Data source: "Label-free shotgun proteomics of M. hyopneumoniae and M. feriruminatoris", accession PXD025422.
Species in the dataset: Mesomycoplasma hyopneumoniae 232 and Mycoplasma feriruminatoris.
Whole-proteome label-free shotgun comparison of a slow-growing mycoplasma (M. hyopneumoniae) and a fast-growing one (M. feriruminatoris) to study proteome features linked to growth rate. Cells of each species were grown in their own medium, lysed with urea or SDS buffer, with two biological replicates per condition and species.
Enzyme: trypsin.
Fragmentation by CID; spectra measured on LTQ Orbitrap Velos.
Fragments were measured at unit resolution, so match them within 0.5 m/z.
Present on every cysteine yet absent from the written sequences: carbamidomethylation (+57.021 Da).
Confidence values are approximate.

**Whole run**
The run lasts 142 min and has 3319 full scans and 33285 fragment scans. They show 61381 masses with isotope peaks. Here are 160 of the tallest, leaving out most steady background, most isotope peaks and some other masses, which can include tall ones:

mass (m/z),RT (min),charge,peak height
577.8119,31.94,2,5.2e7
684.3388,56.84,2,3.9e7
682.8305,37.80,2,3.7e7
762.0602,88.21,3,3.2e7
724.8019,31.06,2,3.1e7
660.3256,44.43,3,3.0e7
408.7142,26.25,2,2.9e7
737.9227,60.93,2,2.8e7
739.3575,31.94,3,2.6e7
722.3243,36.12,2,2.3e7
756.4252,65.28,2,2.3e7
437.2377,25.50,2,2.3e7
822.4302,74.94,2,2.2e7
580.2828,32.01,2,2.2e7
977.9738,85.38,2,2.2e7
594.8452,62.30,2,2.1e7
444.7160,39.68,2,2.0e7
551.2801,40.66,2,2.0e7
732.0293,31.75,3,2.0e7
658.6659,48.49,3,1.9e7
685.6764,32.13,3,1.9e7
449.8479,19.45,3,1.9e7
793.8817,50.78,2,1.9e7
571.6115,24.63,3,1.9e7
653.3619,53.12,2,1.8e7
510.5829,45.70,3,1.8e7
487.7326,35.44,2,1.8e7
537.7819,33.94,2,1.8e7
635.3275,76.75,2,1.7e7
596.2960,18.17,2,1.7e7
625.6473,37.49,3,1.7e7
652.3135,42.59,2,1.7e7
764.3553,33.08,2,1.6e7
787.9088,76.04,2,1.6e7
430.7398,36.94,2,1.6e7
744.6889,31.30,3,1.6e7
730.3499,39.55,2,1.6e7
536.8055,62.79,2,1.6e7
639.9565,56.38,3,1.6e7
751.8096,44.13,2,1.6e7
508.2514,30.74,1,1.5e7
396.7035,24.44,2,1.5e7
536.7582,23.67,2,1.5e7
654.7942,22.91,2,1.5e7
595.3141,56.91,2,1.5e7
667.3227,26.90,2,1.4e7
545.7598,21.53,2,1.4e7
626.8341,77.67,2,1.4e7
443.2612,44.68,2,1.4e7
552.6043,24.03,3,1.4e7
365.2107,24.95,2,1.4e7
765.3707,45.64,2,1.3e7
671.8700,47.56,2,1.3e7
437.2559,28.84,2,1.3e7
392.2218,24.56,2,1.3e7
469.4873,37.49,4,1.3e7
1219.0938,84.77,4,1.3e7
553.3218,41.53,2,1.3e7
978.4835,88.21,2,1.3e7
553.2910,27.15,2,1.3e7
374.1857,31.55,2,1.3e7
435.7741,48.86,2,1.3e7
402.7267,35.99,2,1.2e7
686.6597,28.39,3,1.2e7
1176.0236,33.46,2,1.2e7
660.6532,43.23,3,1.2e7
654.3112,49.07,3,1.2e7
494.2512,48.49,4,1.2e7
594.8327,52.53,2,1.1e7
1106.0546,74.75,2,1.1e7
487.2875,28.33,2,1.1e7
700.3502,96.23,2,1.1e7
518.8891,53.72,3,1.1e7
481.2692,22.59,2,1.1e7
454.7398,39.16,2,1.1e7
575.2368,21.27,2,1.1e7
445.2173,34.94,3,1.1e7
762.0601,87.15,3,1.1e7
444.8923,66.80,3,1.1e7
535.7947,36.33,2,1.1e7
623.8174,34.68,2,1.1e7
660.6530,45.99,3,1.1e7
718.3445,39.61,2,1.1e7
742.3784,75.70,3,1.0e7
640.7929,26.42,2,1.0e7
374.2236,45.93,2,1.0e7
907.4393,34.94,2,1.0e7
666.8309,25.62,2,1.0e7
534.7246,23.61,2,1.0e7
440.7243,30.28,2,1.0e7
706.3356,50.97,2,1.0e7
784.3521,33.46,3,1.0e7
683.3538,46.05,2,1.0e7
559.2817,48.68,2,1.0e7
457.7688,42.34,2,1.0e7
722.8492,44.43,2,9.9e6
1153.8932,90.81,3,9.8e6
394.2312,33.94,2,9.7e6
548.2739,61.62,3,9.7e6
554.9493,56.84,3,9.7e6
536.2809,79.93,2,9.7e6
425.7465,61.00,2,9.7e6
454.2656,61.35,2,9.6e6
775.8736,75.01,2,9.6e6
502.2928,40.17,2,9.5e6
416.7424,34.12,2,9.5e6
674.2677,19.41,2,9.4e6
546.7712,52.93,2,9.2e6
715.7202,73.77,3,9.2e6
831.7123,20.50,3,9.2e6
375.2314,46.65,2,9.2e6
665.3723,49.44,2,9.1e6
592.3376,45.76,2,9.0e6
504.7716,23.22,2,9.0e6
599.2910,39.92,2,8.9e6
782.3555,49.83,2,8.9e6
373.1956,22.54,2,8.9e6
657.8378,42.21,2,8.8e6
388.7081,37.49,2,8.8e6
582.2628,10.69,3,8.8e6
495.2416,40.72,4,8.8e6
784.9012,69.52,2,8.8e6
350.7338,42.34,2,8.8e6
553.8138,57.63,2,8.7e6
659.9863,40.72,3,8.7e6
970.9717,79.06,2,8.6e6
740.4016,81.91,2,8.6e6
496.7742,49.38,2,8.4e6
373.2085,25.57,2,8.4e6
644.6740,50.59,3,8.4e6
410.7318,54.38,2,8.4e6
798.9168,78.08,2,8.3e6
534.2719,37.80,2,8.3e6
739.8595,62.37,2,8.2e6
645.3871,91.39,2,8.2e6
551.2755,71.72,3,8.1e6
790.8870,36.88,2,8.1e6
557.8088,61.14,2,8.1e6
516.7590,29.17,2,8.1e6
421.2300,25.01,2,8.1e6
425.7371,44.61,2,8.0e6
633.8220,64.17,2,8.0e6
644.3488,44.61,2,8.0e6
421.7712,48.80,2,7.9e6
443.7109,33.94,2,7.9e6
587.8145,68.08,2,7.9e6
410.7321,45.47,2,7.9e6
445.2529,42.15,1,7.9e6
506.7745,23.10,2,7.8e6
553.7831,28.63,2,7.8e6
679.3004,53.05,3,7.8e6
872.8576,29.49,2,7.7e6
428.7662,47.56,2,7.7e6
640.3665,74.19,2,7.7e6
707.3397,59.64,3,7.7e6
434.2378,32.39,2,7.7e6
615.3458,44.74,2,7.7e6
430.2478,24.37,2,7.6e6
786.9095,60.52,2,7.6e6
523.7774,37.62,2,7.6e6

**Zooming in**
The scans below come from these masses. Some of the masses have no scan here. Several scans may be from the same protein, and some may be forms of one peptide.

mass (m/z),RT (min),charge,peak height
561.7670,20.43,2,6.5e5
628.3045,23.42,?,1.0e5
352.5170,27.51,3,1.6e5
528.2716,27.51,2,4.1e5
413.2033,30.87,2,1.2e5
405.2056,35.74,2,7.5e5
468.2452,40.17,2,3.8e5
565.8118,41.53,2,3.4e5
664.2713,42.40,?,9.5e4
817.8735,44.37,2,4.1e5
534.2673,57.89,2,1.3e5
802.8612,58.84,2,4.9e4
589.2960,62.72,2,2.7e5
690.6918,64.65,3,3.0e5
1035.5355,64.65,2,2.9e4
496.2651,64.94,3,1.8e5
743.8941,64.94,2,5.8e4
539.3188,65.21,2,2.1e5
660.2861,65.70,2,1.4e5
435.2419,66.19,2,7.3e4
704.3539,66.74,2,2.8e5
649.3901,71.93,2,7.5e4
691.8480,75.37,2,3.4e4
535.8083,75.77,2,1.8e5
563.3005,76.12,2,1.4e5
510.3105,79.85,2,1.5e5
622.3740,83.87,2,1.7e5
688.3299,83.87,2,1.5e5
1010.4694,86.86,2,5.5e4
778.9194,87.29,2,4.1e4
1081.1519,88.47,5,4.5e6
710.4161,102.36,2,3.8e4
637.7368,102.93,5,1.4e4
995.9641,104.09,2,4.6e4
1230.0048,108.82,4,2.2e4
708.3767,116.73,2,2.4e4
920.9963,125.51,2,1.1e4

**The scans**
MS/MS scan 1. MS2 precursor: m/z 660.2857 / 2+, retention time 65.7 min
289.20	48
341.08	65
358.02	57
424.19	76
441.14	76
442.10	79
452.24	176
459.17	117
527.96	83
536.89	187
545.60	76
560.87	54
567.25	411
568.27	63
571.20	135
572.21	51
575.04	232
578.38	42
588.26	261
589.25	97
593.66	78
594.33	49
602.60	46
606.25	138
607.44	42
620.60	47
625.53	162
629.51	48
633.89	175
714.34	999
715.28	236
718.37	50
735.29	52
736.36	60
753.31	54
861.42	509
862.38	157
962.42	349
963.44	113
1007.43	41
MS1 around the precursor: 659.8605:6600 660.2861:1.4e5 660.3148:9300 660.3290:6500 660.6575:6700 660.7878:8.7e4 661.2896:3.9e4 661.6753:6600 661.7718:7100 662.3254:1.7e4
Possible peptides:
1. DNQTFFDYNR, probability 99%
Source protein: Aspartyl/glutamyl-tRNA(Asn/Gln) amidotransferase subunit B (gatB, Q602C0, Mesomycoplasma hyopneumoniae)
Fragment assignments: 289.20 = y2 | 341.08 = b3-17 | 441.14 = b4-18 | 442.10 = b4-17 | 452.24 = y3 | 459.17 = b4 | 536.89 = y8-18^2+ | 567.25 = y4 | 568.27 = y4 iso1 | 588.26 = b5-18 | 606.25 = b5 | 607.44 = b5 iso1 | 714.34 = y5 | 715.28 = y5 iso1 | 735.29 = b6-18 | 736.36 = b6-17 | 753.31 = b6 | 861.42 = y6 | 862.38 = y6 iso1 | 962.42 = y7 | 963.44 = y7 iso1

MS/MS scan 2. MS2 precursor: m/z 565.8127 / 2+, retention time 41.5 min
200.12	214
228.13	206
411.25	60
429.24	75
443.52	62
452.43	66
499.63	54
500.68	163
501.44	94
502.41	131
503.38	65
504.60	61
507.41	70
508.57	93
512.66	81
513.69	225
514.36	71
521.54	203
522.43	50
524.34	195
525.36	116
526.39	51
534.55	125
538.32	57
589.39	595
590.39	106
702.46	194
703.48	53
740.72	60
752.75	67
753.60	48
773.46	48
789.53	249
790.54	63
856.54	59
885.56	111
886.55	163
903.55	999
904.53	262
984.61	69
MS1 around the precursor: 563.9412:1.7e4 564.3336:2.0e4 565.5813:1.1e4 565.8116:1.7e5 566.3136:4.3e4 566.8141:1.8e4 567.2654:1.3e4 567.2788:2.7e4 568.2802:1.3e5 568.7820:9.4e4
Possible peptides:
1. NINSISNIQK, probability 99%
Source protein: Aspartyl/glutamyl-tRNA(Asn/Gln) amidotransferase subunit B (gatB, Q602C0, Mesomycoplasma hyopneumoniae)
Fragment assignments: 200.12 = a2 | 228.13 = b2 | 411.25 = b4-18 | 429.24 = b4 | 452.43 = y8^2+ | 502.41 = y4 | 514.36 = a5 | 524.34 = b5-18 | 589.39 = y5 | 590.39 = y5 iso1 | 702.46 = y6 | 703.48 = y6 iso1 | 789.53 = y7 | 790.54 = y7 iso1 | 856.54 = b8 | 885.56 = y8-18 | 886.55 = y8-17 | 903.55 = y8 | 904.53 = y8 iso1 | 984.61 = b9

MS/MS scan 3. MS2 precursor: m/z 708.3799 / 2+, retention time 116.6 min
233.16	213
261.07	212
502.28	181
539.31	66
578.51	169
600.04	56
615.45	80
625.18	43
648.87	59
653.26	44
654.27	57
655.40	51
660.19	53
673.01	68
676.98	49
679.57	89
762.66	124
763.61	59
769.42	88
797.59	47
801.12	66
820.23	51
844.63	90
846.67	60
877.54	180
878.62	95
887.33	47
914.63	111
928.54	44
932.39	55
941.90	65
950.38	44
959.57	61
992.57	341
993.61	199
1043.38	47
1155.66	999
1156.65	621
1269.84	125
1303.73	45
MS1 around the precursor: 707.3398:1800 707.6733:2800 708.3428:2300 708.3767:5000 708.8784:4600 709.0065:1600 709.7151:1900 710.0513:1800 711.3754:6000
Possible peptides:
1. LFYDDFLELIK, probability 99%
Source protein: YbhB/YbcL family Raf kinase inhibitor-like protein (mhp434, Q600M1, Mesomycoplasma hyopneumoniae)
Fragment assignments: 233.16 = a2 | 261.07 = b2 | 502.28 = y4 | 539.31 = b4 | 578.51 = y9^2+ | 615.45 = y5 | 654.27 = b5 | 762.66 = y6 | 763.61 = y6 iso1 | 877.54 = y7 | 878.62 = y7 iso1 | 914.63 = b7 | 992.57 = y8 | 993.61 = y8 iso1 | 1043.38 = b8 | 1155.66 = y9 | 1269.84 = b10

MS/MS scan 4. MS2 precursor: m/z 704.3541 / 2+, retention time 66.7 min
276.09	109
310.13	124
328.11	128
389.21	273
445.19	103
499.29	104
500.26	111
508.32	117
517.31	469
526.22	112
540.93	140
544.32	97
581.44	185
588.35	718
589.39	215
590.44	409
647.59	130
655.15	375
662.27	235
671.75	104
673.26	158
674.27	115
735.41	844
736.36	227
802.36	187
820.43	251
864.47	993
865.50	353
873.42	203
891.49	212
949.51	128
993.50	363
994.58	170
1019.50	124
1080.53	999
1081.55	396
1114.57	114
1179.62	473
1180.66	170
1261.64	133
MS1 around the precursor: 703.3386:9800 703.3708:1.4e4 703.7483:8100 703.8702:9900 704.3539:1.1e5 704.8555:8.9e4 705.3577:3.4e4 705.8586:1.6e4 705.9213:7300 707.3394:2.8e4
Possible peptides:
1. EVVSEEFAQIEK, probability 99%
Source protein: Aspartyl/glutamyl-tRNA(Asn/Gln) amidotransferase subunit B (gatB, Q602C0, Mesomycoplasma hyopneumoniae)
Fragment assignments: 276.09 = y2 | 310.13 = b3-18 | 328.11 = b3 | 389.21 = y3 | 499.29 = y4-18 | 500.26 = y4-17 | 517.31 = y4 | 526.22 = b5-18 | 540.93 = y9^2+ | 544.32 = b5 | 581.44 = y10-18^2+ | 588.35 = y5 | 589.39 = y5 iso1 | 590.44 = y10^2+ | 673.26 = b6 | 735.41 = y6 | 736.36 = y6 iso1 | 802.36 = b7-18 | 820.43 = b7 | 864.47 = y7 | 865.50 = y7 iso1 | 873.42 = b8-18 | 891.49 = b8 | 993.50 = y8 | 994.58 = y8 iso1 | 1019.50 = b9 | 1080.53 = y9 | 1081.55 = y9 iso1 | 1114.57 = b10-18 | 1179.62 = y10 | 1180.66 = y10 iso1 | 1261.64 = b11

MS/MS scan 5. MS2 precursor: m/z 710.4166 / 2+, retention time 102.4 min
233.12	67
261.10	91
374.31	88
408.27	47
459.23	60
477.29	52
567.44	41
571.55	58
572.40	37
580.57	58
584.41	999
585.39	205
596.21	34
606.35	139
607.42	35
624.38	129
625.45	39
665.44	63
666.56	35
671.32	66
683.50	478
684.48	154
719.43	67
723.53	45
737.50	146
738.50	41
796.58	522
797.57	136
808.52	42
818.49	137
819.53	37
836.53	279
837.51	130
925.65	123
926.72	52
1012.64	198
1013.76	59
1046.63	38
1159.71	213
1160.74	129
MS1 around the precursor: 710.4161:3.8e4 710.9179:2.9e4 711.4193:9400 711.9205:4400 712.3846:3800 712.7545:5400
Possible peptides:
1. LFFSEIVPIINK, probability 99%
Source protein: Aspartyl/glutamyl-tRNA(Asn/Gln) amidotransferase subunit B (gatB, Q602C0, Mesomycoplasma hyopneumoniae)
Fragment assignments: 233.12 = a2 | 261.10 = y2 or b2 | 374.31 = y3 | 408.27 = b3 | 477.29 = b4-18 | 567.44 = y5-17 | 580.57 = y10^2+ | 584.41 = y5 | 585.39 = y5 iso1 | 596.21 = a5 | 606.35 = b5-18 | 607.42 = b5-18 iso1 | 624.38 = b5 | 625.45 = b5 iso1 | 665.44 = y6-18 | 683.50 = y6 | 684.48 = y6 iso1 | 719.43 = b6-18 | 737.50 = b6 | 738.50 = b6 iso1 | 796.58 = y7 | 797.57 = y7 iso1 | 808.52 = a7 | 818.49 = b7-18 | 819.53 = b7-18 iso1 | 836.53 = b7 | 837.51 = b7 iso1 | 925.65 = y8 | 926.72 = y8 iso1 | 1012.64 = y9 | 1013.76 = y9 iso1 | 1046.63 = b9 | 1159.71 = y10 or b10

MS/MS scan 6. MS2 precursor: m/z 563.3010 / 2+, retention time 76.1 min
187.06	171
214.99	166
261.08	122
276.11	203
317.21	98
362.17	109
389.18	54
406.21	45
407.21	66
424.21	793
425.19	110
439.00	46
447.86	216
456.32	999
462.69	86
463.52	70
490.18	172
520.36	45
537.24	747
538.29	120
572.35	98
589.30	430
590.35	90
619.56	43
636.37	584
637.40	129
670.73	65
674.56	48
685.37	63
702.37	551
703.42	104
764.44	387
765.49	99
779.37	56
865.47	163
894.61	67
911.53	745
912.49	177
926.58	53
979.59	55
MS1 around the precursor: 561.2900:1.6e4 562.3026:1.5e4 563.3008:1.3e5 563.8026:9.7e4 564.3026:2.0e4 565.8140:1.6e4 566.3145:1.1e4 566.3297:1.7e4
Possible peptides:
1. DVFQVIYNK, probability 99%
Source protein: Membrane insertase YidC/Oxa/ALB C-terminal domain-containing protein (mhp697, Q5ZZL1, Mesomycoplasma hyopneumoniae)
Fragment assignments: 187.06 = a2 | 214.99 = b2 | 261.08 = y2 | 362.17 = b3 | 406.21 = y3-18 | 407.21 = y3-17 | 424.21 = y3 | 425.19 = y3 iso1 | 456.32 = y7^2+ | 490.18 = b4 | 520.36 = y4-17 | 537.24 = y4 | 538.29 = y4 iso1 | 572.35 = b5-17 | 589.30 = b5 | 590.35 = b5 iso1 | 636.37 = y5 | 637.40 = y5 iso1 | 685.37 = b6-17 | 702.37 = b6 | 703.42 = b6 iso1 | 764.44 = y6 | 765.49 = y6 iso1 | 865.47 = b7 | 894.61 = y7-17 | 911.53 = y7 | 912.49 = y7 iso1 | 979.59 = b8

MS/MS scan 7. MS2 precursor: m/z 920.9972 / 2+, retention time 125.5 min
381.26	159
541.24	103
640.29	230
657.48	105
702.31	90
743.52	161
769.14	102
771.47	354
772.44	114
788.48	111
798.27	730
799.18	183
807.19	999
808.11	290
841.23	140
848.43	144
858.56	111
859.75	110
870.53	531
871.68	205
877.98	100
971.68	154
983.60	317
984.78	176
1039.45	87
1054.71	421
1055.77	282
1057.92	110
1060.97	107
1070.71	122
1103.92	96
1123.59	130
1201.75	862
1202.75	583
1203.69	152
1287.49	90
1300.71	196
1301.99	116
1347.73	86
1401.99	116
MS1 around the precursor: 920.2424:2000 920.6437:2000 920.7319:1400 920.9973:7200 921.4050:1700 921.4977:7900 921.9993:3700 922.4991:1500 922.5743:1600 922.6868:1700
Possible peptides:
1. LDPNTVFALVNYISFK, probability 99%
Fragment assignments: 381.26 = y3 | 541.24 = b5 | 640.29 = b6 | 657.48 = y5 | 771.47 = y6 | 772.44 = y6 iso1 | 798.27 = y14-18^2+ | 807.19 = y14^2+ | 858.56 = b8 | 870.53 = y7 | 871.68 = y7 iso1 | 971.68 = b9 | 983.60 = y8 | 984.78 = y8 iso1 | 1054.71 = y9 | 1055.77 = y9 iso1 | 1070.71 = b10 | 1201.75 = y10 | 1202.75 = y10 iso1 | 1300.71 = y11 | 1347.73 = b12 | 1401.99 = y12

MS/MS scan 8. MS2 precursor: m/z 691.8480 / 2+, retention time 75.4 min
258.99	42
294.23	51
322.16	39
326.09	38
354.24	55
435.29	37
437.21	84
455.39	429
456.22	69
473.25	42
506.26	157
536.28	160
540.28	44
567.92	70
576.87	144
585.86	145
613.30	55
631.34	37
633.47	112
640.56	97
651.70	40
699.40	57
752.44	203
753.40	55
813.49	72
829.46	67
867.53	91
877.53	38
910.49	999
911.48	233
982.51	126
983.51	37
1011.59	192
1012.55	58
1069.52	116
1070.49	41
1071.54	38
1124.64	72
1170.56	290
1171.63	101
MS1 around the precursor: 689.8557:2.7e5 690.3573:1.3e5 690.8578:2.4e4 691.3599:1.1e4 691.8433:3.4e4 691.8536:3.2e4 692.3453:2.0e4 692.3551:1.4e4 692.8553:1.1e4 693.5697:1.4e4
Possible peptides:
1. VLTSDDPDFVFK, probability 98%
Source protein: Putattive pts system, fructose-specific IIABC component (mhp490, Q600G5, Mesomycoplasma hyopneumoniae)
Fragment assignments: 294.23 = y2 | 540.28 = y4 | 576.87 = y10-18^2+ | 585.86 = y10^2+ | 613.30 = b6-18 | 631.34 = b6 | 633.47 = y11-18^2+ | 752.44 = y6 | 753.40 = y6 iso1 | 867.53 = y7 | 982.51 = y8 | 983.51 = y8 iso1 | 1069.52 = y9 | 1070.49 = y9 iso1 | 1170.56 = y10 | 1171.63 = y10 iso1

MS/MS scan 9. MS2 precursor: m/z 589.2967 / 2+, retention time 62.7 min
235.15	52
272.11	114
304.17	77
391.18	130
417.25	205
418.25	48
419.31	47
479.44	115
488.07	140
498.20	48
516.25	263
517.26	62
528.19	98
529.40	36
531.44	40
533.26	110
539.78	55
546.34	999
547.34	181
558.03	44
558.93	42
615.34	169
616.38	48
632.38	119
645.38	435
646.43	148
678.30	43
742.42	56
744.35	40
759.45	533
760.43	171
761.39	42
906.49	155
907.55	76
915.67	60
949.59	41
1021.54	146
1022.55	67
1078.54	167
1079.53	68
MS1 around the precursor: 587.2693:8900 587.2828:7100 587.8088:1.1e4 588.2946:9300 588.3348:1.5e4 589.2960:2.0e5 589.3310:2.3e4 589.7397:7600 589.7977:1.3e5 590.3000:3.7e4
Possible peptides:
1. VGDFNVEIER, probability 99%
Source protein: Aspartyl/glutamyl-tRNA(Asn/Gln) amidotransferase subunit B (gatB, Q602C0, Mesomycoplasma hyopneumoniae)
Fragment assignments: 272.11 = b3 | 304.17 = y2 | 391.18 = a4 | 417.25 = y3 | 418.25 = y3 iso1 | 516.25 = b5-17 | 517.26 = b5-17 iso1 | 533.26 = b5 | 539.78 = y9^2+ | 546.34 = y4 | 547.34 = y4 iso1 | 615.34 = b6-17 | 616.38 = b6-17 iso1 | 632.38 = b6 | 645.38 = y5 | 646.43 = y5 iso1 | 742.42 = y6-17 | 744.35 = b7-17 | 759.45 = y6 | 760.43 = y6 iso1 | 761.39 = b7 | 906.49 = y7 | 907.55 = y7 iso1 | 1021.54 = y8 | 1022.55 = y8 iso1 | 1078.54 = y9 | 1079.53 = y9 iso1

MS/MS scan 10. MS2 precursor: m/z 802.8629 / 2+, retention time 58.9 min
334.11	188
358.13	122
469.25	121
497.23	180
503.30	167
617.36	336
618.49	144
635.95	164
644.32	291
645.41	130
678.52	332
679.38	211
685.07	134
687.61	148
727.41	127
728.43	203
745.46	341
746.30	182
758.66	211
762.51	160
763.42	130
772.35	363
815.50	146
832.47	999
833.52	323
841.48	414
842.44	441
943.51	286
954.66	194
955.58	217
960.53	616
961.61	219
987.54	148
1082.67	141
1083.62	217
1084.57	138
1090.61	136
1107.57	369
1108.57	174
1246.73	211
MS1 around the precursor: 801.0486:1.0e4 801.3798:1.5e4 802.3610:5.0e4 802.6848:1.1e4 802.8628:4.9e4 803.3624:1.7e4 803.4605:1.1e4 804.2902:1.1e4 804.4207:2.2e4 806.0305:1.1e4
Possible peptides:
1. AFDYFQSQNNQNK picked at isotope +1, probability 99%
Source protein: Membrane insertase YidC/Oxa/ALB C-terminal domain-containing protein (mhp697, Q5ZZL1, Mesomycoplasma hyopneumoniae)
Fragment assignments: 334.11 = b3 | 469.25 = a4 | 497.23 = b4 | 503.30 = y4 | 617.36 = y5 | 618.49 = y5 iso1 | 635.95 = y10^2+ | 644.32 = b5 | 645.41 = b5 iso1 | 727.41 = y6-18 | 728.43 = y6-17 | 745.46 = y6 | 746.30 = y6 iso1 | 772.35 = b6 | 815.50 = y7-17 | 832.47 = y7 | 833.52 = y7 iso1 | 841.48 = b7-18 | 943.51 = y8-17 | 960.53 = y8 | 961.61 = y8 iso1 | 987.54 = b8 | 1090.61 = y9-17 | 1107.57 = y9 | 1108.57 = y9 iso1

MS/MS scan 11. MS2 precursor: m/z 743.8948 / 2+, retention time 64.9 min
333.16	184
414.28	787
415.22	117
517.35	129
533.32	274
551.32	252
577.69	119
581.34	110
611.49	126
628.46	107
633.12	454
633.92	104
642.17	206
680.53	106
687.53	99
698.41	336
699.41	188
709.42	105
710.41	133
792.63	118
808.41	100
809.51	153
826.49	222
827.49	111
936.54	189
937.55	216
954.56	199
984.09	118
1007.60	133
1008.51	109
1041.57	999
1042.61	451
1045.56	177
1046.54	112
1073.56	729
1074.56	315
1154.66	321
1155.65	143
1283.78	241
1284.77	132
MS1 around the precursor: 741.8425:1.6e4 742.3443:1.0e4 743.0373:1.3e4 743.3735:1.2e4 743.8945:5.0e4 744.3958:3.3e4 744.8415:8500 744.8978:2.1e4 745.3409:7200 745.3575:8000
Possible peptides:
1. GFQISQQFHPIGK, probability 99%
Source protein: Aspartyl/glutamyl-tRNA(Asn/Gln) amidotransferase subunit B (gatB, Q602C0, Mesomycoplasma hyopneumoniae)
Fragment assignments: 333.16 = b3 | 414.28 = y4 | 415.22 = y4 iso1 | 533.32 = b5 | 551.32 = y5 | 698.41 = y6 | 699.41 = y6 iso1 | 809.51 = y7-17 | 826.49 = y7 | 827.49 = y7 iso1 | 936.54 = b8 | 937.55 = y8-17 | 954.56 = y8 | 1041.57 = y9 | 1042.61 = y9 iso1 | 1045.56 = a9 | 1073.56 = b9 | 1074.56 = b9 iso1 | 1154.66 = y10 | 1155.65 = y10 iso1 | 1283.78 = b11 | 1284.77 = b11 iso1

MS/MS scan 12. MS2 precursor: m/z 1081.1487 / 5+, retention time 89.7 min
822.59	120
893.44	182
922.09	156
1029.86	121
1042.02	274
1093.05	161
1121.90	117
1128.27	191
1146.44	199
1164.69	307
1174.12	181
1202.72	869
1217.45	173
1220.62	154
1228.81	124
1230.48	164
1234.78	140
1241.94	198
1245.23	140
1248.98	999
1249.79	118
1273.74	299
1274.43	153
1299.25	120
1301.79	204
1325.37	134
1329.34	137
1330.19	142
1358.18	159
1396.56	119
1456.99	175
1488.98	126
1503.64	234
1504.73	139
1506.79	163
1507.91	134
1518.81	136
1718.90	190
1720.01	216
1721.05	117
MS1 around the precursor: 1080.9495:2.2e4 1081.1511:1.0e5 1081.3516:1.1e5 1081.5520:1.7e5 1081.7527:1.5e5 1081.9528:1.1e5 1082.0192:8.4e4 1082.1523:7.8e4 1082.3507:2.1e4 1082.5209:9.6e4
Possible peptides: unknown

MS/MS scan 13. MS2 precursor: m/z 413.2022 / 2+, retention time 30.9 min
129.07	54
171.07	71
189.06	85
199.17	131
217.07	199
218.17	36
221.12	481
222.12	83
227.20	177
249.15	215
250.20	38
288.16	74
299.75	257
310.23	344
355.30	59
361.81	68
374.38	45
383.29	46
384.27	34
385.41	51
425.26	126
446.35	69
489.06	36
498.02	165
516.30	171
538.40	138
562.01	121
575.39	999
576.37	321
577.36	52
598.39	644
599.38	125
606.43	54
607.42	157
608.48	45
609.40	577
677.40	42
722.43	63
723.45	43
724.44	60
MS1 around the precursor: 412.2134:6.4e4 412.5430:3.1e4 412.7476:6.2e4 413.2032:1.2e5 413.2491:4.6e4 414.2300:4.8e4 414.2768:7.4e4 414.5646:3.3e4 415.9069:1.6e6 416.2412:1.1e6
Possible peptides:
1. TDAIDYK, probability 99%
Source protein: Aspartyl/glutamyl-tRNA(Asn/Gln) amidotransferase subunit B (gatB, Q602C0, Mesomycoplasma hyopneumoniae)
Fragment assignments: 129.07 = y1-18 | 189.06 = a2 | 199.17 = b2-18 | 217.07 = b2 | 288.16 = b3 | 310.23 = y2 | 383.29 = b4-18 | 425.26 = y3 | 516.30 = b5 | 538.40 = y4 | 609.40 = y5 | 724.44 = y6

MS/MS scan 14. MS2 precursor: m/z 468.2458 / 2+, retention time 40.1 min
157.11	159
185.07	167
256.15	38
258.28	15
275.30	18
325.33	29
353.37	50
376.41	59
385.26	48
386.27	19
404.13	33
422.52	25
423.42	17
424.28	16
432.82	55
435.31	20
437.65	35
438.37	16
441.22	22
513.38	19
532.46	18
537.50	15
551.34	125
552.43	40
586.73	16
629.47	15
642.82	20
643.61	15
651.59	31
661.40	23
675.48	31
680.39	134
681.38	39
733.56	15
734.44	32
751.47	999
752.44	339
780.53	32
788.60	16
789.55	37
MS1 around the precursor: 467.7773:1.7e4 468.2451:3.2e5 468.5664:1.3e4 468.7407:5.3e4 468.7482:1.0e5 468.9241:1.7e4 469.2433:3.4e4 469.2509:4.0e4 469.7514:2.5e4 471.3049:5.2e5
Possible peptides:
1. AIAEFEQK, probability 99%
Source protein: Membrane insertase YidC/Oxa/ALB C-terminal domain-containing protein (mhp697, Q5ZZL1, Mesomycoplasma hyopneumoniae)
Fragment assignments: 157.11 = a2 | 185.07 = b2 | 256.15 = b3 | 376.41 = y6^2+ | 385.26 = b4 | 404.13 = y3 | 432.82 = y7^2+ | 551.34 = y4 | 552.43 = y4 iso1 | 661.40 = b6 | 680.39 = y5 | 681.38 = y5 iso1 | 734.44 = y6-17 | 751.47 = y6 | 752.44 = y6 iso1 | 789.55 = b7

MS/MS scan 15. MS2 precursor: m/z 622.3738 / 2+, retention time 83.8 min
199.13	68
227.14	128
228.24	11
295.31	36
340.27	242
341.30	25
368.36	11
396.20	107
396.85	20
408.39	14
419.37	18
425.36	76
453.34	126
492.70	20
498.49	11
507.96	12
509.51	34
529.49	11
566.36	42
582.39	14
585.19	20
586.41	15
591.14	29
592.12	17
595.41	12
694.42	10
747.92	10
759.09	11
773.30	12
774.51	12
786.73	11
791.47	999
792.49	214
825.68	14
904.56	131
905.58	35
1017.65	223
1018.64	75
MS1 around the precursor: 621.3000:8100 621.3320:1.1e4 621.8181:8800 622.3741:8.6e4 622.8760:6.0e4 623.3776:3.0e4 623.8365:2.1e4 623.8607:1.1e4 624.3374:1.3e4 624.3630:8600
Possible peptides:
1. LILLPQFSQGK, probability 99%
Source protein: Membrane insertase YidC/Oxa/ALB C-terminal domain-containing protein (mhp697, Q5ZZL1, Mesomycoplasma hyopneumoniae)
Fragment assignments: 199.13 = a2 | 227.14 = b2 | 340.27 = b3 | 396.20 = y7^2+ | 425.36 = a4 | 453.34 = b4 | 509.51 = y9^2+ | 566.36 = y5 | 791.47 = y7 | 792.49 = y7 iso1 | 904.56 = y8 | 905.58 = y8 iso1 | 1017.65 = y9 | 1018.64 = y9 iso1

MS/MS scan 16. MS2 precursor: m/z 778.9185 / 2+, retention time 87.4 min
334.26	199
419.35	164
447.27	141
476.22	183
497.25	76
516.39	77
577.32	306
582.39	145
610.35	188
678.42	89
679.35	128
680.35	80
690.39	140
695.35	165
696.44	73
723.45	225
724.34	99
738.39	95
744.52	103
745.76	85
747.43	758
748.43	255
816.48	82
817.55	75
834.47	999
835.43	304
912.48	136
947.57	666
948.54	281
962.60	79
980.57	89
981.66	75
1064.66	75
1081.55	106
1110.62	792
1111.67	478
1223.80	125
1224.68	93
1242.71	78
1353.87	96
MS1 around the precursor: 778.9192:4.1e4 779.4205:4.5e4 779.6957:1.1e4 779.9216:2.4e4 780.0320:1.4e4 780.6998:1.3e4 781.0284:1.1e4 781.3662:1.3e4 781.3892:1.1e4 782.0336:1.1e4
Possible peptides:
1. YGLIYLSGLTSGQGK, probability 99%
Source protein: YbhB/YbcL family Raf kinase inhibitor-like protein (mhp434, Q600M1, Mesomycoplasma hyopneumoniae)
Fragment assignments: 334.26 = b3 | 419.35 = a4 | 447.27 = b4 | 476.22 = y5 | 577.32 = y6 | 582.39 = a5 | 610.35 = b5 | 690.39 = y7 | 695.35 = a6 | 723.45 = b6 | 724.34 = b6 iso1 | 747.43 = y8 | 748.43 = y8 iso1 | 816.48 = y9-18 | 834.47 = y9 | 835.43 = y9 iso1 | 947.57 = y10 | 948.54 = y10 iso1 | 962.60 = b9-18 | 980.57 = b9 | 1064.66 = b10-17 | 1081.55 = b10 | 1110.62 = y11 | 1111.67 = y11 iso1 | 1223.80 = y12 | 1224.68 = y12 iso1 | 1353.87 = b13

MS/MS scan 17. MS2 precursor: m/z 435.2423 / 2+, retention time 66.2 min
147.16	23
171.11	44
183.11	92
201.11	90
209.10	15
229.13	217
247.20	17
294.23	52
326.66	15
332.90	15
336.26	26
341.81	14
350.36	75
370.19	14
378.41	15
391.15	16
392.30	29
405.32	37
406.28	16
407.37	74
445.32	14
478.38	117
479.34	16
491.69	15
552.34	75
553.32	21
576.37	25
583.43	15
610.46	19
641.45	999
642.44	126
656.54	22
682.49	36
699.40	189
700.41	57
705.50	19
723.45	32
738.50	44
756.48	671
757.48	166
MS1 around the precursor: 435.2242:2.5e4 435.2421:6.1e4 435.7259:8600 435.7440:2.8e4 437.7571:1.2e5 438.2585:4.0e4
Possible peptides:
1. LGYEIFK, probability 50%
2. IDYAFIK, probability 20%
Fragment assignments for the leading candidate: 147.16 = y1 | 171.11 = b2 | 294.23 = y2 | 350.36 = y5^2+ | 407.37 = y3 | 576.37 = b5 | 682.49 = y5-17 | 699.40 = y5 | 700.41 = y5 iso1 | 723.45 = b6 | 738.50 = y6-18 | 756.48 = y6 | 757.48 = y6 iso1

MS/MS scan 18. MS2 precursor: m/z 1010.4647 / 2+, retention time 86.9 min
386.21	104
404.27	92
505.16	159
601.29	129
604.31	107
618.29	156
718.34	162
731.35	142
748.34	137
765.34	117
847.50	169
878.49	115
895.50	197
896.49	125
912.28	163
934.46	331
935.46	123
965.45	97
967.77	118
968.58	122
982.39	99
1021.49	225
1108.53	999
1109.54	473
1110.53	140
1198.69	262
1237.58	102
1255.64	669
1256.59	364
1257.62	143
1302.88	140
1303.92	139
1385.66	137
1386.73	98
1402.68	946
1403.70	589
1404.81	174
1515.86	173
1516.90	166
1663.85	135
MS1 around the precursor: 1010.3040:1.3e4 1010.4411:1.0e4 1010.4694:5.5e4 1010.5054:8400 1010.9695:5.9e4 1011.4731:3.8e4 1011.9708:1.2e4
Possible peptides:
1. NNEFIFFSSSENSIEQK, probability 99%
Source protein: Membrane insertase YidC/Oxa/ALB C-terminal domain-containing protein (mhp697, Q5ZZL1, Mesomycoplasma hyopneumoniae)
Fragment assignments: 386.21 = y3-18 | 404.27 = y3 | 505.16 = b4 | 601.29 = b5-17 | 604.31 = y5 | 618.29 = b5 | 718.34 = y6 | 748.34 = b6-17 | 765.34 = b6 | 847.50 = y7 | 895.50 = b7-17 | 934.46 = y8 | 935.46 = y8 iso1 | 982.39 = b8-17 | 1021.49 = y9 | 1108.53 = y10 | 1109.54 = y10 iso1 | 1237.58 = y11-18 | 1255.64 = y11 | 1256.59 = y11 iso1 | 1385.66 = y12-17 | 1386.73 = y12-17 iso1 | 1402.68 = y12 | 1403.70 = y12 iso1 | 1515.86 = y13 | 1516.90 = y13 iso1

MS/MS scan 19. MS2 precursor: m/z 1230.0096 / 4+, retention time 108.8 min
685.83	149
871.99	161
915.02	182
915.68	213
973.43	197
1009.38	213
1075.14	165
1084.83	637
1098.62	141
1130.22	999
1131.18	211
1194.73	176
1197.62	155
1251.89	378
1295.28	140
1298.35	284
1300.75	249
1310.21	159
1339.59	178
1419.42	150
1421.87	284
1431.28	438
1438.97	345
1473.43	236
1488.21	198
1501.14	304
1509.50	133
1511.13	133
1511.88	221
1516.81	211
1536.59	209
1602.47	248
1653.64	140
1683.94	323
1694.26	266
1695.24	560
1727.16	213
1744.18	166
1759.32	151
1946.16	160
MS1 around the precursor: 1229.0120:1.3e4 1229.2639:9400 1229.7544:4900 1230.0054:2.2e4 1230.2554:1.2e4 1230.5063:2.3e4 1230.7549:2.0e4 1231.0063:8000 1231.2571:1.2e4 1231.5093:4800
Possible peptides: unassigned

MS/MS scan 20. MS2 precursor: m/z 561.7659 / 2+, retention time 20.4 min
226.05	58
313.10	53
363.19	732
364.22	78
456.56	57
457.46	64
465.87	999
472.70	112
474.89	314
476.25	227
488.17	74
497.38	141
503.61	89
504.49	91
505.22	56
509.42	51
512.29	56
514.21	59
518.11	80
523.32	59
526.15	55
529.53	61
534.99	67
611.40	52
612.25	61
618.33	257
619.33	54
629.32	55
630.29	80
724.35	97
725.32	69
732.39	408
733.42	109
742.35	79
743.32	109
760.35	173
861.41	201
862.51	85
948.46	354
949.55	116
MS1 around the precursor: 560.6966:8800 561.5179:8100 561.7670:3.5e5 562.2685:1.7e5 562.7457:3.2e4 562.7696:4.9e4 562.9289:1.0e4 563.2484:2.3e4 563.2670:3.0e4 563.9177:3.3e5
Possible peptides:
1. SSSENAAISEK, probability 99%
Source protein: Membrane insertase YidC/Oxa/ALB C-terminal domain-containing protein (mhp697, Q5ZZL1, Mesomycoplasma hyopneumoniae)
Fragment assignments: 363.19 = y3 | 364.22 = y3 iso1 | 465.87 = y9-18^2+ | 474.89 = y9^2+ | 476.25 = y4 | 488.17 = b5-17 | 505.22 = b5 | 518.11 = y10^2+ | 618.33 = y6 | 629.32 = b7-18 | 630.29 = b7-17 | 732.39 = y7 | 733.42 = y7 iso1 | 742.35 = b8-18 | 743.32 = b8-17 | 760.35 = b8 | 861.41 = y8 | 862.51 = y8 iso1 | 948.46 = y9 | 949.55 = y9 iso1

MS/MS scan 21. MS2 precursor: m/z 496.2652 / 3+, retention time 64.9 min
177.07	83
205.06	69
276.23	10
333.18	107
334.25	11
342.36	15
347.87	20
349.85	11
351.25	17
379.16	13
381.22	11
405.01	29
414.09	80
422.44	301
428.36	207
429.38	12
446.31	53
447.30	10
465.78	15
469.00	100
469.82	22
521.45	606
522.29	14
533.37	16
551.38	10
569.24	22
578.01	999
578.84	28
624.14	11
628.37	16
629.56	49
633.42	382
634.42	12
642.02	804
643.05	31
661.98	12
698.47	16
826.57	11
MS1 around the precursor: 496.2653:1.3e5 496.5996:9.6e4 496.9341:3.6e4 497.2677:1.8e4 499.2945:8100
Possible peptides:
1. GFQISQQFHPIGK, probability 99%
Source protein: Aspartyl/glutamyl-tRNA(Asn/Gln) amidotransferase subunit B (gatB, Q602C0, Mesomycoplasma hyopneumoniae)
Fragment assignments: 177.07 = a2 | 205.06 = b2 | 333.18 = b3 | 414.09 = y7^2+ | 428.36 = b4-18 or y11^3+ | 446.31 = b4 | 447.30 = b4 iso1 | 469.00 = b8^2+ | 521.45 = y9^2+ | 578.01 = y10^2+ | 642.02 = y11^2+ | 698.47 = y6

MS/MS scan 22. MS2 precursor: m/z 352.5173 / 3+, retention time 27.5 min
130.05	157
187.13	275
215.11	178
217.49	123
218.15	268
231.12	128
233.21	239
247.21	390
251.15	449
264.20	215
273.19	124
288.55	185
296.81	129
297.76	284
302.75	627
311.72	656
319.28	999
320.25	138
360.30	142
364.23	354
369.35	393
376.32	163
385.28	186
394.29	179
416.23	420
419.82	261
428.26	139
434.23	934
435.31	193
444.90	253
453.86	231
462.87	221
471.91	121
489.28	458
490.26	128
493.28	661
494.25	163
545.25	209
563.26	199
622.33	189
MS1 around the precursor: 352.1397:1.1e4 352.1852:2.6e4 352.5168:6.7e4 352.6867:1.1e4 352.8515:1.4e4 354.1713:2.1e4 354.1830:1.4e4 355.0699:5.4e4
Possible peptides:
1. IHLEEDTAK, probability 99%
Source protein: Aspartyl/glutamyl-tRNA(Asn/Gln) amidotransferase subunit B (gatB, Q602C0, Mesomycoplasma hyopneumoniae)
Fragment assignments: 130.05 = y1-17 | 218.15 = y2 | 247.21 = b4^2+ | 251.15 = b2 | 302.75 = b5-18^2+ | 311.72 = b5^2+ | 319.28 = y3 | 360.30 = b6-18^2+ | 364.23 = b3 | 369.35 = b6^2+ | 419.82 = b7^2+ | 434.23 = y4 | 435.31 = y4 iso1 | 471.91 = y8^2+ | 493.28 = b4 | 494.25 = b4 iso1 | 563.26 = y5 | 622.33 = b5

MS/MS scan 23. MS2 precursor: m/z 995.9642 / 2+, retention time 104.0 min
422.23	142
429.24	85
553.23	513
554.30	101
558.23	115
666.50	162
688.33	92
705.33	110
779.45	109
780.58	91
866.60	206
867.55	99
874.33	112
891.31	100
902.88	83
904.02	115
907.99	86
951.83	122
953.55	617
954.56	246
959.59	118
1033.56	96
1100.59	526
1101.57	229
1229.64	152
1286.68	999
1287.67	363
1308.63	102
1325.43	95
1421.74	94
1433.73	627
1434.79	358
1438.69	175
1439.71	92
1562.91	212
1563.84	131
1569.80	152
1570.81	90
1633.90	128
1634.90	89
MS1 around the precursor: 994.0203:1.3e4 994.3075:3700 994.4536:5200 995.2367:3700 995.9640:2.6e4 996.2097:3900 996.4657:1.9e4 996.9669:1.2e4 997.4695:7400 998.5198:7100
Possible peptides:
1. NENAEFGEFSSLIMFQK, probability 99%
Source protein: Membrane insertase YidC/Oxa/ALB C-terminal domain-containing protein (mhp697, Q5ZZL1, Mesomycoplasma hyopneumoniae)
Fragment assignments: 422.23 = y3 | 429.24 = b4 | 553.23 = y4 | 554.30 = y4 iso1 | 558.23 = b5 | 666.50 = y5 | 688.33 = b6-17 | 705.33 = b6 | 779.45 = y6 | 866.60 = y7 | 867.55 = y7 iso1 | 874.33 = b8-17 | 891.31 = b8 | 953.55 = y8 | 954.56 = y8 iso1 | 1100.59 = y9 | 1101.57 = y9 iso1 | 1229.64 = y10 | 1286.68 = y11 | 1287.67 = y11 iso1 | 1308.63 = b12-17 | 1421.74 = b13-17 | 1433.73 = y12 | 1434.79 = y12 iso1 | 1438.69 = b13 | 1439.71 = b13 iso1 | 1562.91 = y13 | 1563.84 = y13 iso1 | 1569.80 = b14 | 1570.81 = b14 iso1 | 1633.90 = y14 | 1634.90 = y14 iso1

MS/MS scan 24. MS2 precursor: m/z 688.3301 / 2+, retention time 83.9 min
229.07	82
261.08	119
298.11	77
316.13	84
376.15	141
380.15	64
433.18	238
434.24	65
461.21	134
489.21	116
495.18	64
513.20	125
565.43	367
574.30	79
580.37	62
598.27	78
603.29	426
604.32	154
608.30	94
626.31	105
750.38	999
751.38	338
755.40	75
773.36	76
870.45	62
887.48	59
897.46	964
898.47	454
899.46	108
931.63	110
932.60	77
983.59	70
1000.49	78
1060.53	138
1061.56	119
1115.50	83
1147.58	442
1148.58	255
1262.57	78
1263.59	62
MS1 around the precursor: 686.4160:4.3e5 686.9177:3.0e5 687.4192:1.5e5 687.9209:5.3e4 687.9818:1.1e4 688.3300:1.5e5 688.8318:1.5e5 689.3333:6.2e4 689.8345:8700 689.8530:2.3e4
Possible peptides:
1. IDSYFFNLDNK, probability 99%
Source protein: Membrane insertase YidC/Oxa/ALB C-terminal domain-containing protein (mhp697, Q5ZZL1, Mesomycoplasma hyopneumoniae)
Fragment assignments: 229.07 = b2 | 261.08 = y2 | 298.11 = b3-18 | 316.13 = b3 | 376.15 = y3 | 461.21 = b4-18 | 489.21 = y4 | 565.43 = y9-18^2+ | 574.30 = y9^2+ | 598.27 = a5 | 603.29 = y5 | 604.32 = y5 iso1 | 608.30 = b5-18 | 626.31 = b5 | 750.38 = y6 | 751.38 = y6 iso1 | 755.40 = b6-18 | 773.36 = b6 | 870.45 = b7-17 | 887.48 = b7 | 897.46 = y7 | 898.47 = y7 iso1 | 1000.49 = b8 | 1060.53 = y8 | 1115.50 = b9 | 1147.58 = y9 | 1148.58 = y9 iso1 | 1262.57 = y10 | 1263.59 = y10 iso1

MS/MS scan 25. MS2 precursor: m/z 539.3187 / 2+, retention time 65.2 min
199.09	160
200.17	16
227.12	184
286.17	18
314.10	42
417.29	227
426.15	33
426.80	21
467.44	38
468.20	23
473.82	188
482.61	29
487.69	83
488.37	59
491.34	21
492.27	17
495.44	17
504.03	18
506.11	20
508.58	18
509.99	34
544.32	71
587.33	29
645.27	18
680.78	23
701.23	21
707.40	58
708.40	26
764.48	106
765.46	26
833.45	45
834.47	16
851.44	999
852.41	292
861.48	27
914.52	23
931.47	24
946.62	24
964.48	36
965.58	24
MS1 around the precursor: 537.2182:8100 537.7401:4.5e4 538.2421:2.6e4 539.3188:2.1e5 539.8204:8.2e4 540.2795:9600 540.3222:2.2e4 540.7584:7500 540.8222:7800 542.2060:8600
Possible peptides:
1. ILSGYANLVK, probability 99%
Source protein: Membrane insertase YidC/Oxa/ALB C-terminal domain-containing protein (mhp697, Q5ZZL1, Mesomycoplasma hyopneumoniae)
Fragment assignments: 199.09 = a2 | 227.12 = b2 | 286.17 = a3 | 314.10 = b3 | 417.29 = y8-18^2+ | 426.15 = y8^2+ | 473.82 = y9-18^2+ | 544.32 = y5 | 587.33 = b6-18 | 701.23 = b7-18 | 707.40 = y6 | 708.40 = y6 iso1 | 764.48 = y7 | 765.46 = y7 iso1 | 833.45 = y8-18 | 851.44 = y8 | 852.41 = y8 iso1 | 914.52 = b9-17 | 931.47 = b9 | 946.62 = y9-18 | 964.48 = y9 | 965.58 = y9 iso1

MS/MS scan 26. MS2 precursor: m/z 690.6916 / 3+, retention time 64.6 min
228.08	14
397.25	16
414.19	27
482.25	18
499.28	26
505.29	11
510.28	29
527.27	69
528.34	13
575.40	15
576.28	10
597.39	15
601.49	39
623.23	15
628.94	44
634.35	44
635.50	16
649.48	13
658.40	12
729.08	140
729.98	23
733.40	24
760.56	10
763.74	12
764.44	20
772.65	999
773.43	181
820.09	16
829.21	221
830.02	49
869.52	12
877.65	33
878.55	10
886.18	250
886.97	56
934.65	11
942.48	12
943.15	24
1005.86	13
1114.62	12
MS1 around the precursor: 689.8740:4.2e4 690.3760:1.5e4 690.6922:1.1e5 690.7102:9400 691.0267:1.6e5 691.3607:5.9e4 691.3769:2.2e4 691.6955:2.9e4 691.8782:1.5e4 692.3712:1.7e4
Possible peptides:
1. ADINISVRPENQVEFNPK, probability 99%
Source protein: Aspartyl/glutamyl-tRNA(Asn/Gln) amidotransferase subunit B (gatB, Q602C0, Mesomycoplasma hyopneumoniae)
Fragment assignments: 414.19 = b4 | 499.28 = a5 | 510.28 = b5-17 | 527.27 = b5 | 528.34 = b5 iso1 | 601.49 = y10^2+ | 628.94 = y16^3+ | 634.35 = y5 | 635.50 = y5 iso1 | 729.08 = y12^2+ | 733.40 = y6 | 772.65 = y13^2+ | 829.21 = y14^2+ | 886.18 = y15^2+

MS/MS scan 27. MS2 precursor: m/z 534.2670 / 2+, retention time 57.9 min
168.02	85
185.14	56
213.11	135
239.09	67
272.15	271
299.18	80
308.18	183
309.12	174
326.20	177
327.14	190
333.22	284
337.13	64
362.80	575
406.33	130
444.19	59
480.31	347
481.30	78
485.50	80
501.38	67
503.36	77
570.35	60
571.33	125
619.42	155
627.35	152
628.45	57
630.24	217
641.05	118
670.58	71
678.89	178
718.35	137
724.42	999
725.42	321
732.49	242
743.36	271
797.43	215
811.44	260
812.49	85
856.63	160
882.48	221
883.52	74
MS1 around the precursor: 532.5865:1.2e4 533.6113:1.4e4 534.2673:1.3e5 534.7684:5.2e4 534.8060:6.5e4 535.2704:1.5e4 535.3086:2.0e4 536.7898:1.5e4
Possible peptides:
1. QGASPFFSAR, probability 99%
Source protein: YbhB/YbcL family Raf kinase inhibitor-like protein (mhp434, Q600M1, Mesomycoplasma hyopneumoniae)
Fragment assignments: 168.02 = b2-18 | 239.09 = b3-18 | 326.20 = b4-18 | 327.14 = b4-17 | 333.22 = y3 | 362.80 = y6^2+ | 406.33 = y7^2+ | 480.31 = y4 | 481.30 = y4 iso1 | 570.35 = b6-18 | 571.33 = b6-17 | 627.35 = y5 | 628.45 = y5 iso1 | 718.35 = b7-17 | 724.42 = y6 | 725.42 = y6 iso1 | 811.44 = y7 | 812.49 = y7 iso1 | 882.48 = y8 | 883.52 = y8 iso1

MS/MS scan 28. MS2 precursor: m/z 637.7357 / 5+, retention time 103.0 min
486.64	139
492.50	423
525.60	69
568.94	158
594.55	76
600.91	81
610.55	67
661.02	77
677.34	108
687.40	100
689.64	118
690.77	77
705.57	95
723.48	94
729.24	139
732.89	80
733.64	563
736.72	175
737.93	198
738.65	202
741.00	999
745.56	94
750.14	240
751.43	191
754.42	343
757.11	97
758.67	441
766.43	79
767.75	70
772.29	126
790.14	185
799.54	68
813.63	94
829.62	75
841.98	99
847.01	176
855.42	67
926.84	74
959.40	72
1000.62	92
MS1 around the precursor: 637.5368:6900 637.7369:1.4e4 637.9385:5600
Possible peptides: none found

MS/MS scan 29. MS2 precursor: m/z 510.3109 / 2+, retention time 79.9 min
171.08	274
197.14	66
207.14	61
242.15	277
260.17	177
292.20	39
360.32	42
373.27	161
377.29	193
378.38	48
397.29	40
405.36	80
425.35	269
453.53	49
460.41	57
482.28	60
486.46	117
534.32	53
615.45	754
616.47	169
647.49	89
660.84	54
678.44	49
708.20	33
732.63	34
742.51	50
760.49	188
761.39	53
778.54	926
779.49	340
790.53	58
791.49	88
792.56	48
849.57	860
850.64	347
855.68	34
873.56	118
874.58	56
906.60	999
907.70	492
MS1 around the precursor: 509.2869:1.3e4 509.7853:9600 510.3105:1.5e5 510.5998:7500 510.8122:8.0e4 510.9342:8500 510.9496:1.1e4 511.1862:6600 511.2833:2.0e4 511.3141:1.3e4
Possible peptides:
1. LGAYELLLK, probability 99%
Fragment assignments: 171.08 = b2 | 242.15 = b3 | 260.17 = y2 | 373.27 = y3 | 377.29 = a4 | 405.36 = b4 | 425.35 = y7^2+ | 486.46 = y4 | 534.32 = b5 | 615.45 = y5 | 616.47 = y5 iso1 | 647.49 = b6 | 742.51 = b7-18 | 760.49 = b7 | 761.39 = b7 iso1 | 778.54 = y6 | 779.49 = y6 iso1 | 849.57 = y7 | 850.64 = y7 iso1 | 855.68 = b8-18 | 873.56 = b8 | 874.58 = b8 iso1 | 906.60 = y8 | 907.70 = y8 iso1

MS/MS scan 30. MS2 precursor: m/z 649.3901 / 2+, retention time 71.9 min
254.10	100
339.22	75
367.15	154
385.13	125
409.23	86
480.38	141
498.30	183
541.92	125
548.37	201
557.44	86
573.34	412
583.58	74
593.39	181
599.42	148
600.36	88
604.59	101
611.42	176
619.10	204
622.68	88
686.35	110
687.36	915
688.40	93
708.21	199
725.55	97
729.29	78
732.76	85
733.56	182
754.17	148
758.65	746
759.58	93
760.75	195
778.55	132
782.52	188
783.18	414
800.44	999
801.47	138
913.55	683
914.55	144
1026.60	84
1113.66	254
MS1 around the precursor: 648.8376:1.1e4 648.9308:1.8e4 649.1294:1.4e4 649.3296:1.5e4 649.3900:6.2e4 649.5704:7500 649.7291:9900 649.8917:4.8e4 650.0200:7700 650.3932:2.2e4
Possible peptides:
1. IASIILNPEISK, probability 99%
Source protein: Putattive pts system, fructose-specific IIABC component (mhp490, Q600G5, Mesomycoplasma hyopneumoniae)
Fragment assignments: 254.10 = b3-18 | 367.15 = b4-18 | 385.13 = b4 | 480.38 = b5-18 | 498.30 = b5 | 548.37 = y10-18^2+ | 557.44 = y10^2+ | 573.34 = y5 | 593.39 = b6-18 | 611.42 = b6 | 687.36 = y6 | 688.40 = y6 iso1 | 725.55 = b7 | 800.44 = y7 | 801.47 = y7 iso1 | 913.55 = y8 | 914.55 = y8 iso1 | 1026.60 = y9 | 1113.66 = y10

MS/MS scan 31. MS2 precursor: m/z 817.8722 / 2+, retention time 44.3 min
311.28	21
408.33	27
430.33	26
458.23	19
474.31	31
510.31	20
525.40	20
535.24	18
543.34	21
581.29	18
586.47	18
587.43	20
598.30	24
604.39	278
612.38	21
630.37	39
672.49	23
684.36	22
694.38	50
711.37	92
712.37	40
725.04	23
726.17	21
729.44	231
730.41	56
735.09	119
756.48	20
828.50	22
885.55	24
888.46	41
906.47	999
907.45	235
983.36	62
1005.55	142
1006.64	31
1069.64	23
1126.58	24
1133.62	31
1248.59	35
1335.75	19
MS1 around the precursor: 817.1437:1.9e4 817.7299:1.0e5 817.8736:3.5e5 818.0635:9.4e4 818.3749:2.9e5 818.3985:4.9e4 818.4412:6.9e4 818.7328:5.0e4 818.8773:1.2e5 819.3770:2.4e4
Possible peptides:
1. ADLSDQVPDTESETK, probability 99%
Fragment assignments: 474.31 = a5 | 612.38 = b6-18 | 630.37 = b6 | 694.38 = y6 | 711.37 = b7-18 | 725.04 = y13^2+ | 729.44 = b7 | 730.41 = b7 iso1 | 888.46 = y8-18 | 906.47 = y8 | 907.45 = y8 iso1 | 1005.55 = y9 | 1006.64 = y9 iso1 | 1133.62 = y10 | 1248.59 = y11

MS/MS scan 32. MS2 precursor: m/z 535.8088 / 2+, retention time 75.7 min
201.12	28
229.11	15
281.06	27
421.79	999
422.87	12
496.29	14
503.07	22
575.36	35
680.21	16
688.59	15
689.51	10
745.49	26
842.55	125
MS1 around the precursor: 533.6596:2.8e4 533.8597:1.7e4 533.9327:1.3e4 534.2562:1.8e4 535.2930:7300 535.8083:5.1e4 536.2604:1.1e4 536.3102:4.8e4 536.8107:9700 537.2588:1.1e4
Possible peptides:
1. DLPGIDIVTK, probability 90%
Source protein: Membrane insertase YidC/Oxa/ALB C-terminal domain-containing protein (mhp697, Q5ZZL1, Mesomycoplasma hyopneumoniae)
Fragment assignments: 201.12 = a2 | 229.11 = b2 | 421.79 = y8^2+ | 496.29 = b5 | 575.36 = y5 | 745.49 = y7 | 842.55 = y8

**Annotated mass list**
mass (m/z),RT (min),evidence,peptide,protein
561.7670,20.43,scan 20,SSSENAAISEK,mhp697
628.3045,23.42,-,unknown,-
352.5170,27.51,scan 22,IHLEEDTAK,gatB
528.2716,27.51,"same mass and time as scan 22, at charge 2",IHLEEDTAK,gatB
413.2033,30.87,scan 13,TDAIDYK,gatB
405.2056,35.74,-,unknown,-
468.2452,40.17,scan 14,AIAEFEQK,mhp697
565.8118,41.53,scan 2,NINSISNIQK,gatB
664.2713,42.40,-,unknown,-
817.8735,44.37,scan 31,ADLSDQVPDTESETK,-
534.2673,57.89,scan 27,QGASPFFSAR,mhp434
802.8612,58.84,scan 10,AFDYFQSQNNQNK picked at isotope +1,mhp697
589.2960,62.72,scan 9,VGDFNVEIER,gatB
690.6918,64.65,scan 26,ADINISVRPENQVEFNPK,gatB
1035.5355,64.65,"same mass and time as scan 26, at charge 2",ADINISVRPENQVEFNPK,gatB
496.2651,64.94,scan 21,GFQISQQFHPIGK,gatB
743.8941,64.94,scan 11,GFQISQQFHPIGK,gatB
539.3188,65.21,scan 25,ILSGYANLVK,mhp697
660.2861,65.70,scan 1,DNQTFFDYNR,gatB
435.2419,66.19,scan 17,LGYEIFK (only a guess),-
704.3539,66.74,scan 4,EVVSEEFAQIEK,gatB
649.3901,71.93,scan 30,IASIILNPEISK,mhp490
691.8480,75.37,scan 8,VLTSDDPDFVFK,mhp490
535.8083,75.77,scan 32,DLPGIDIVTK,mhp697
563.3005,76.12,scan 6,DVFQVIYNK,mhp697
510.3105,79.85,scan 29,LGAYELLLK,-
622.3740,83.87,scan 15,LILLPQFSQGK,mhp697
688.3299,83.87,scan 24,IDSYFFNLDNK,mhp697
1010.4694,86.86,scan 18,NNEFIFFSSSENSIEQK,mhp697
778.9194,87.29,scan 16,YGLIYLSGLTSGQGK,mhp434
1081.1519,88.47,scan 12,unknown,-
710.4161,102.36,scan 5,LFFSEIVPIINK,gatB
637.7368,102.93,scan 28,unknown,-
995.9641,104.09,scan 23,NENAEFGEFSSLIMFQK,mhp697
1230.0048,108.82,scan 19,unknown,-
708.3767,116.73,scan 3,LFYDDFLELIK,mhp434
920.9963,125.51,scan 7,LDPNTVFALVNYISFK,-

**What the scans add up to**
- Scans 1, 2, 4, 5, 9, 11, 13, 21, 22 and 26: 9 peptides of Aspartyl/glutamyl-tRNA(Asn/Gln) amidotransferase subunit B (gatB, Q602C0, Mesomycoplasma hyopneumoniae). These scans cover residues 90-102, 108-126, 131-140, 188-205, 210-219, 259-265, 335-346 and 414-425 of its 466 residues.
- Scans 3, 16 and 27: 3 peptides of YbhB/YbcL family Raf kinase inhibitor-like protein (mhp434, Q600M1, Mesomycoplasma hyopneumoniae). These scans cover residues 150-160, 237-246 and 345-359 of its 408 residues.
- Scans 6, 10, 14, 15, 18, 20, 23, 24, 25 and 32: 10 peptides of Membrane insertase YidC/Oxa/ALB C-terminal domain-containing protein (mhp697, Q5ZZL1, Mesomycoplasma hyopneumoniae). These scans cover residues 10-22, 89-98, 126-142, 155-171, 213-234, 248-267, 271-278 and 290-299 of its 609 residues.
- Scans 8 and 30: 2 peptides of Putattive pts system, fructose-specific IIABC component (mhp490, Q600G5, Mesomycoplasma hyopneumoniae). These scans cover residues 118-141 of its 660 residues.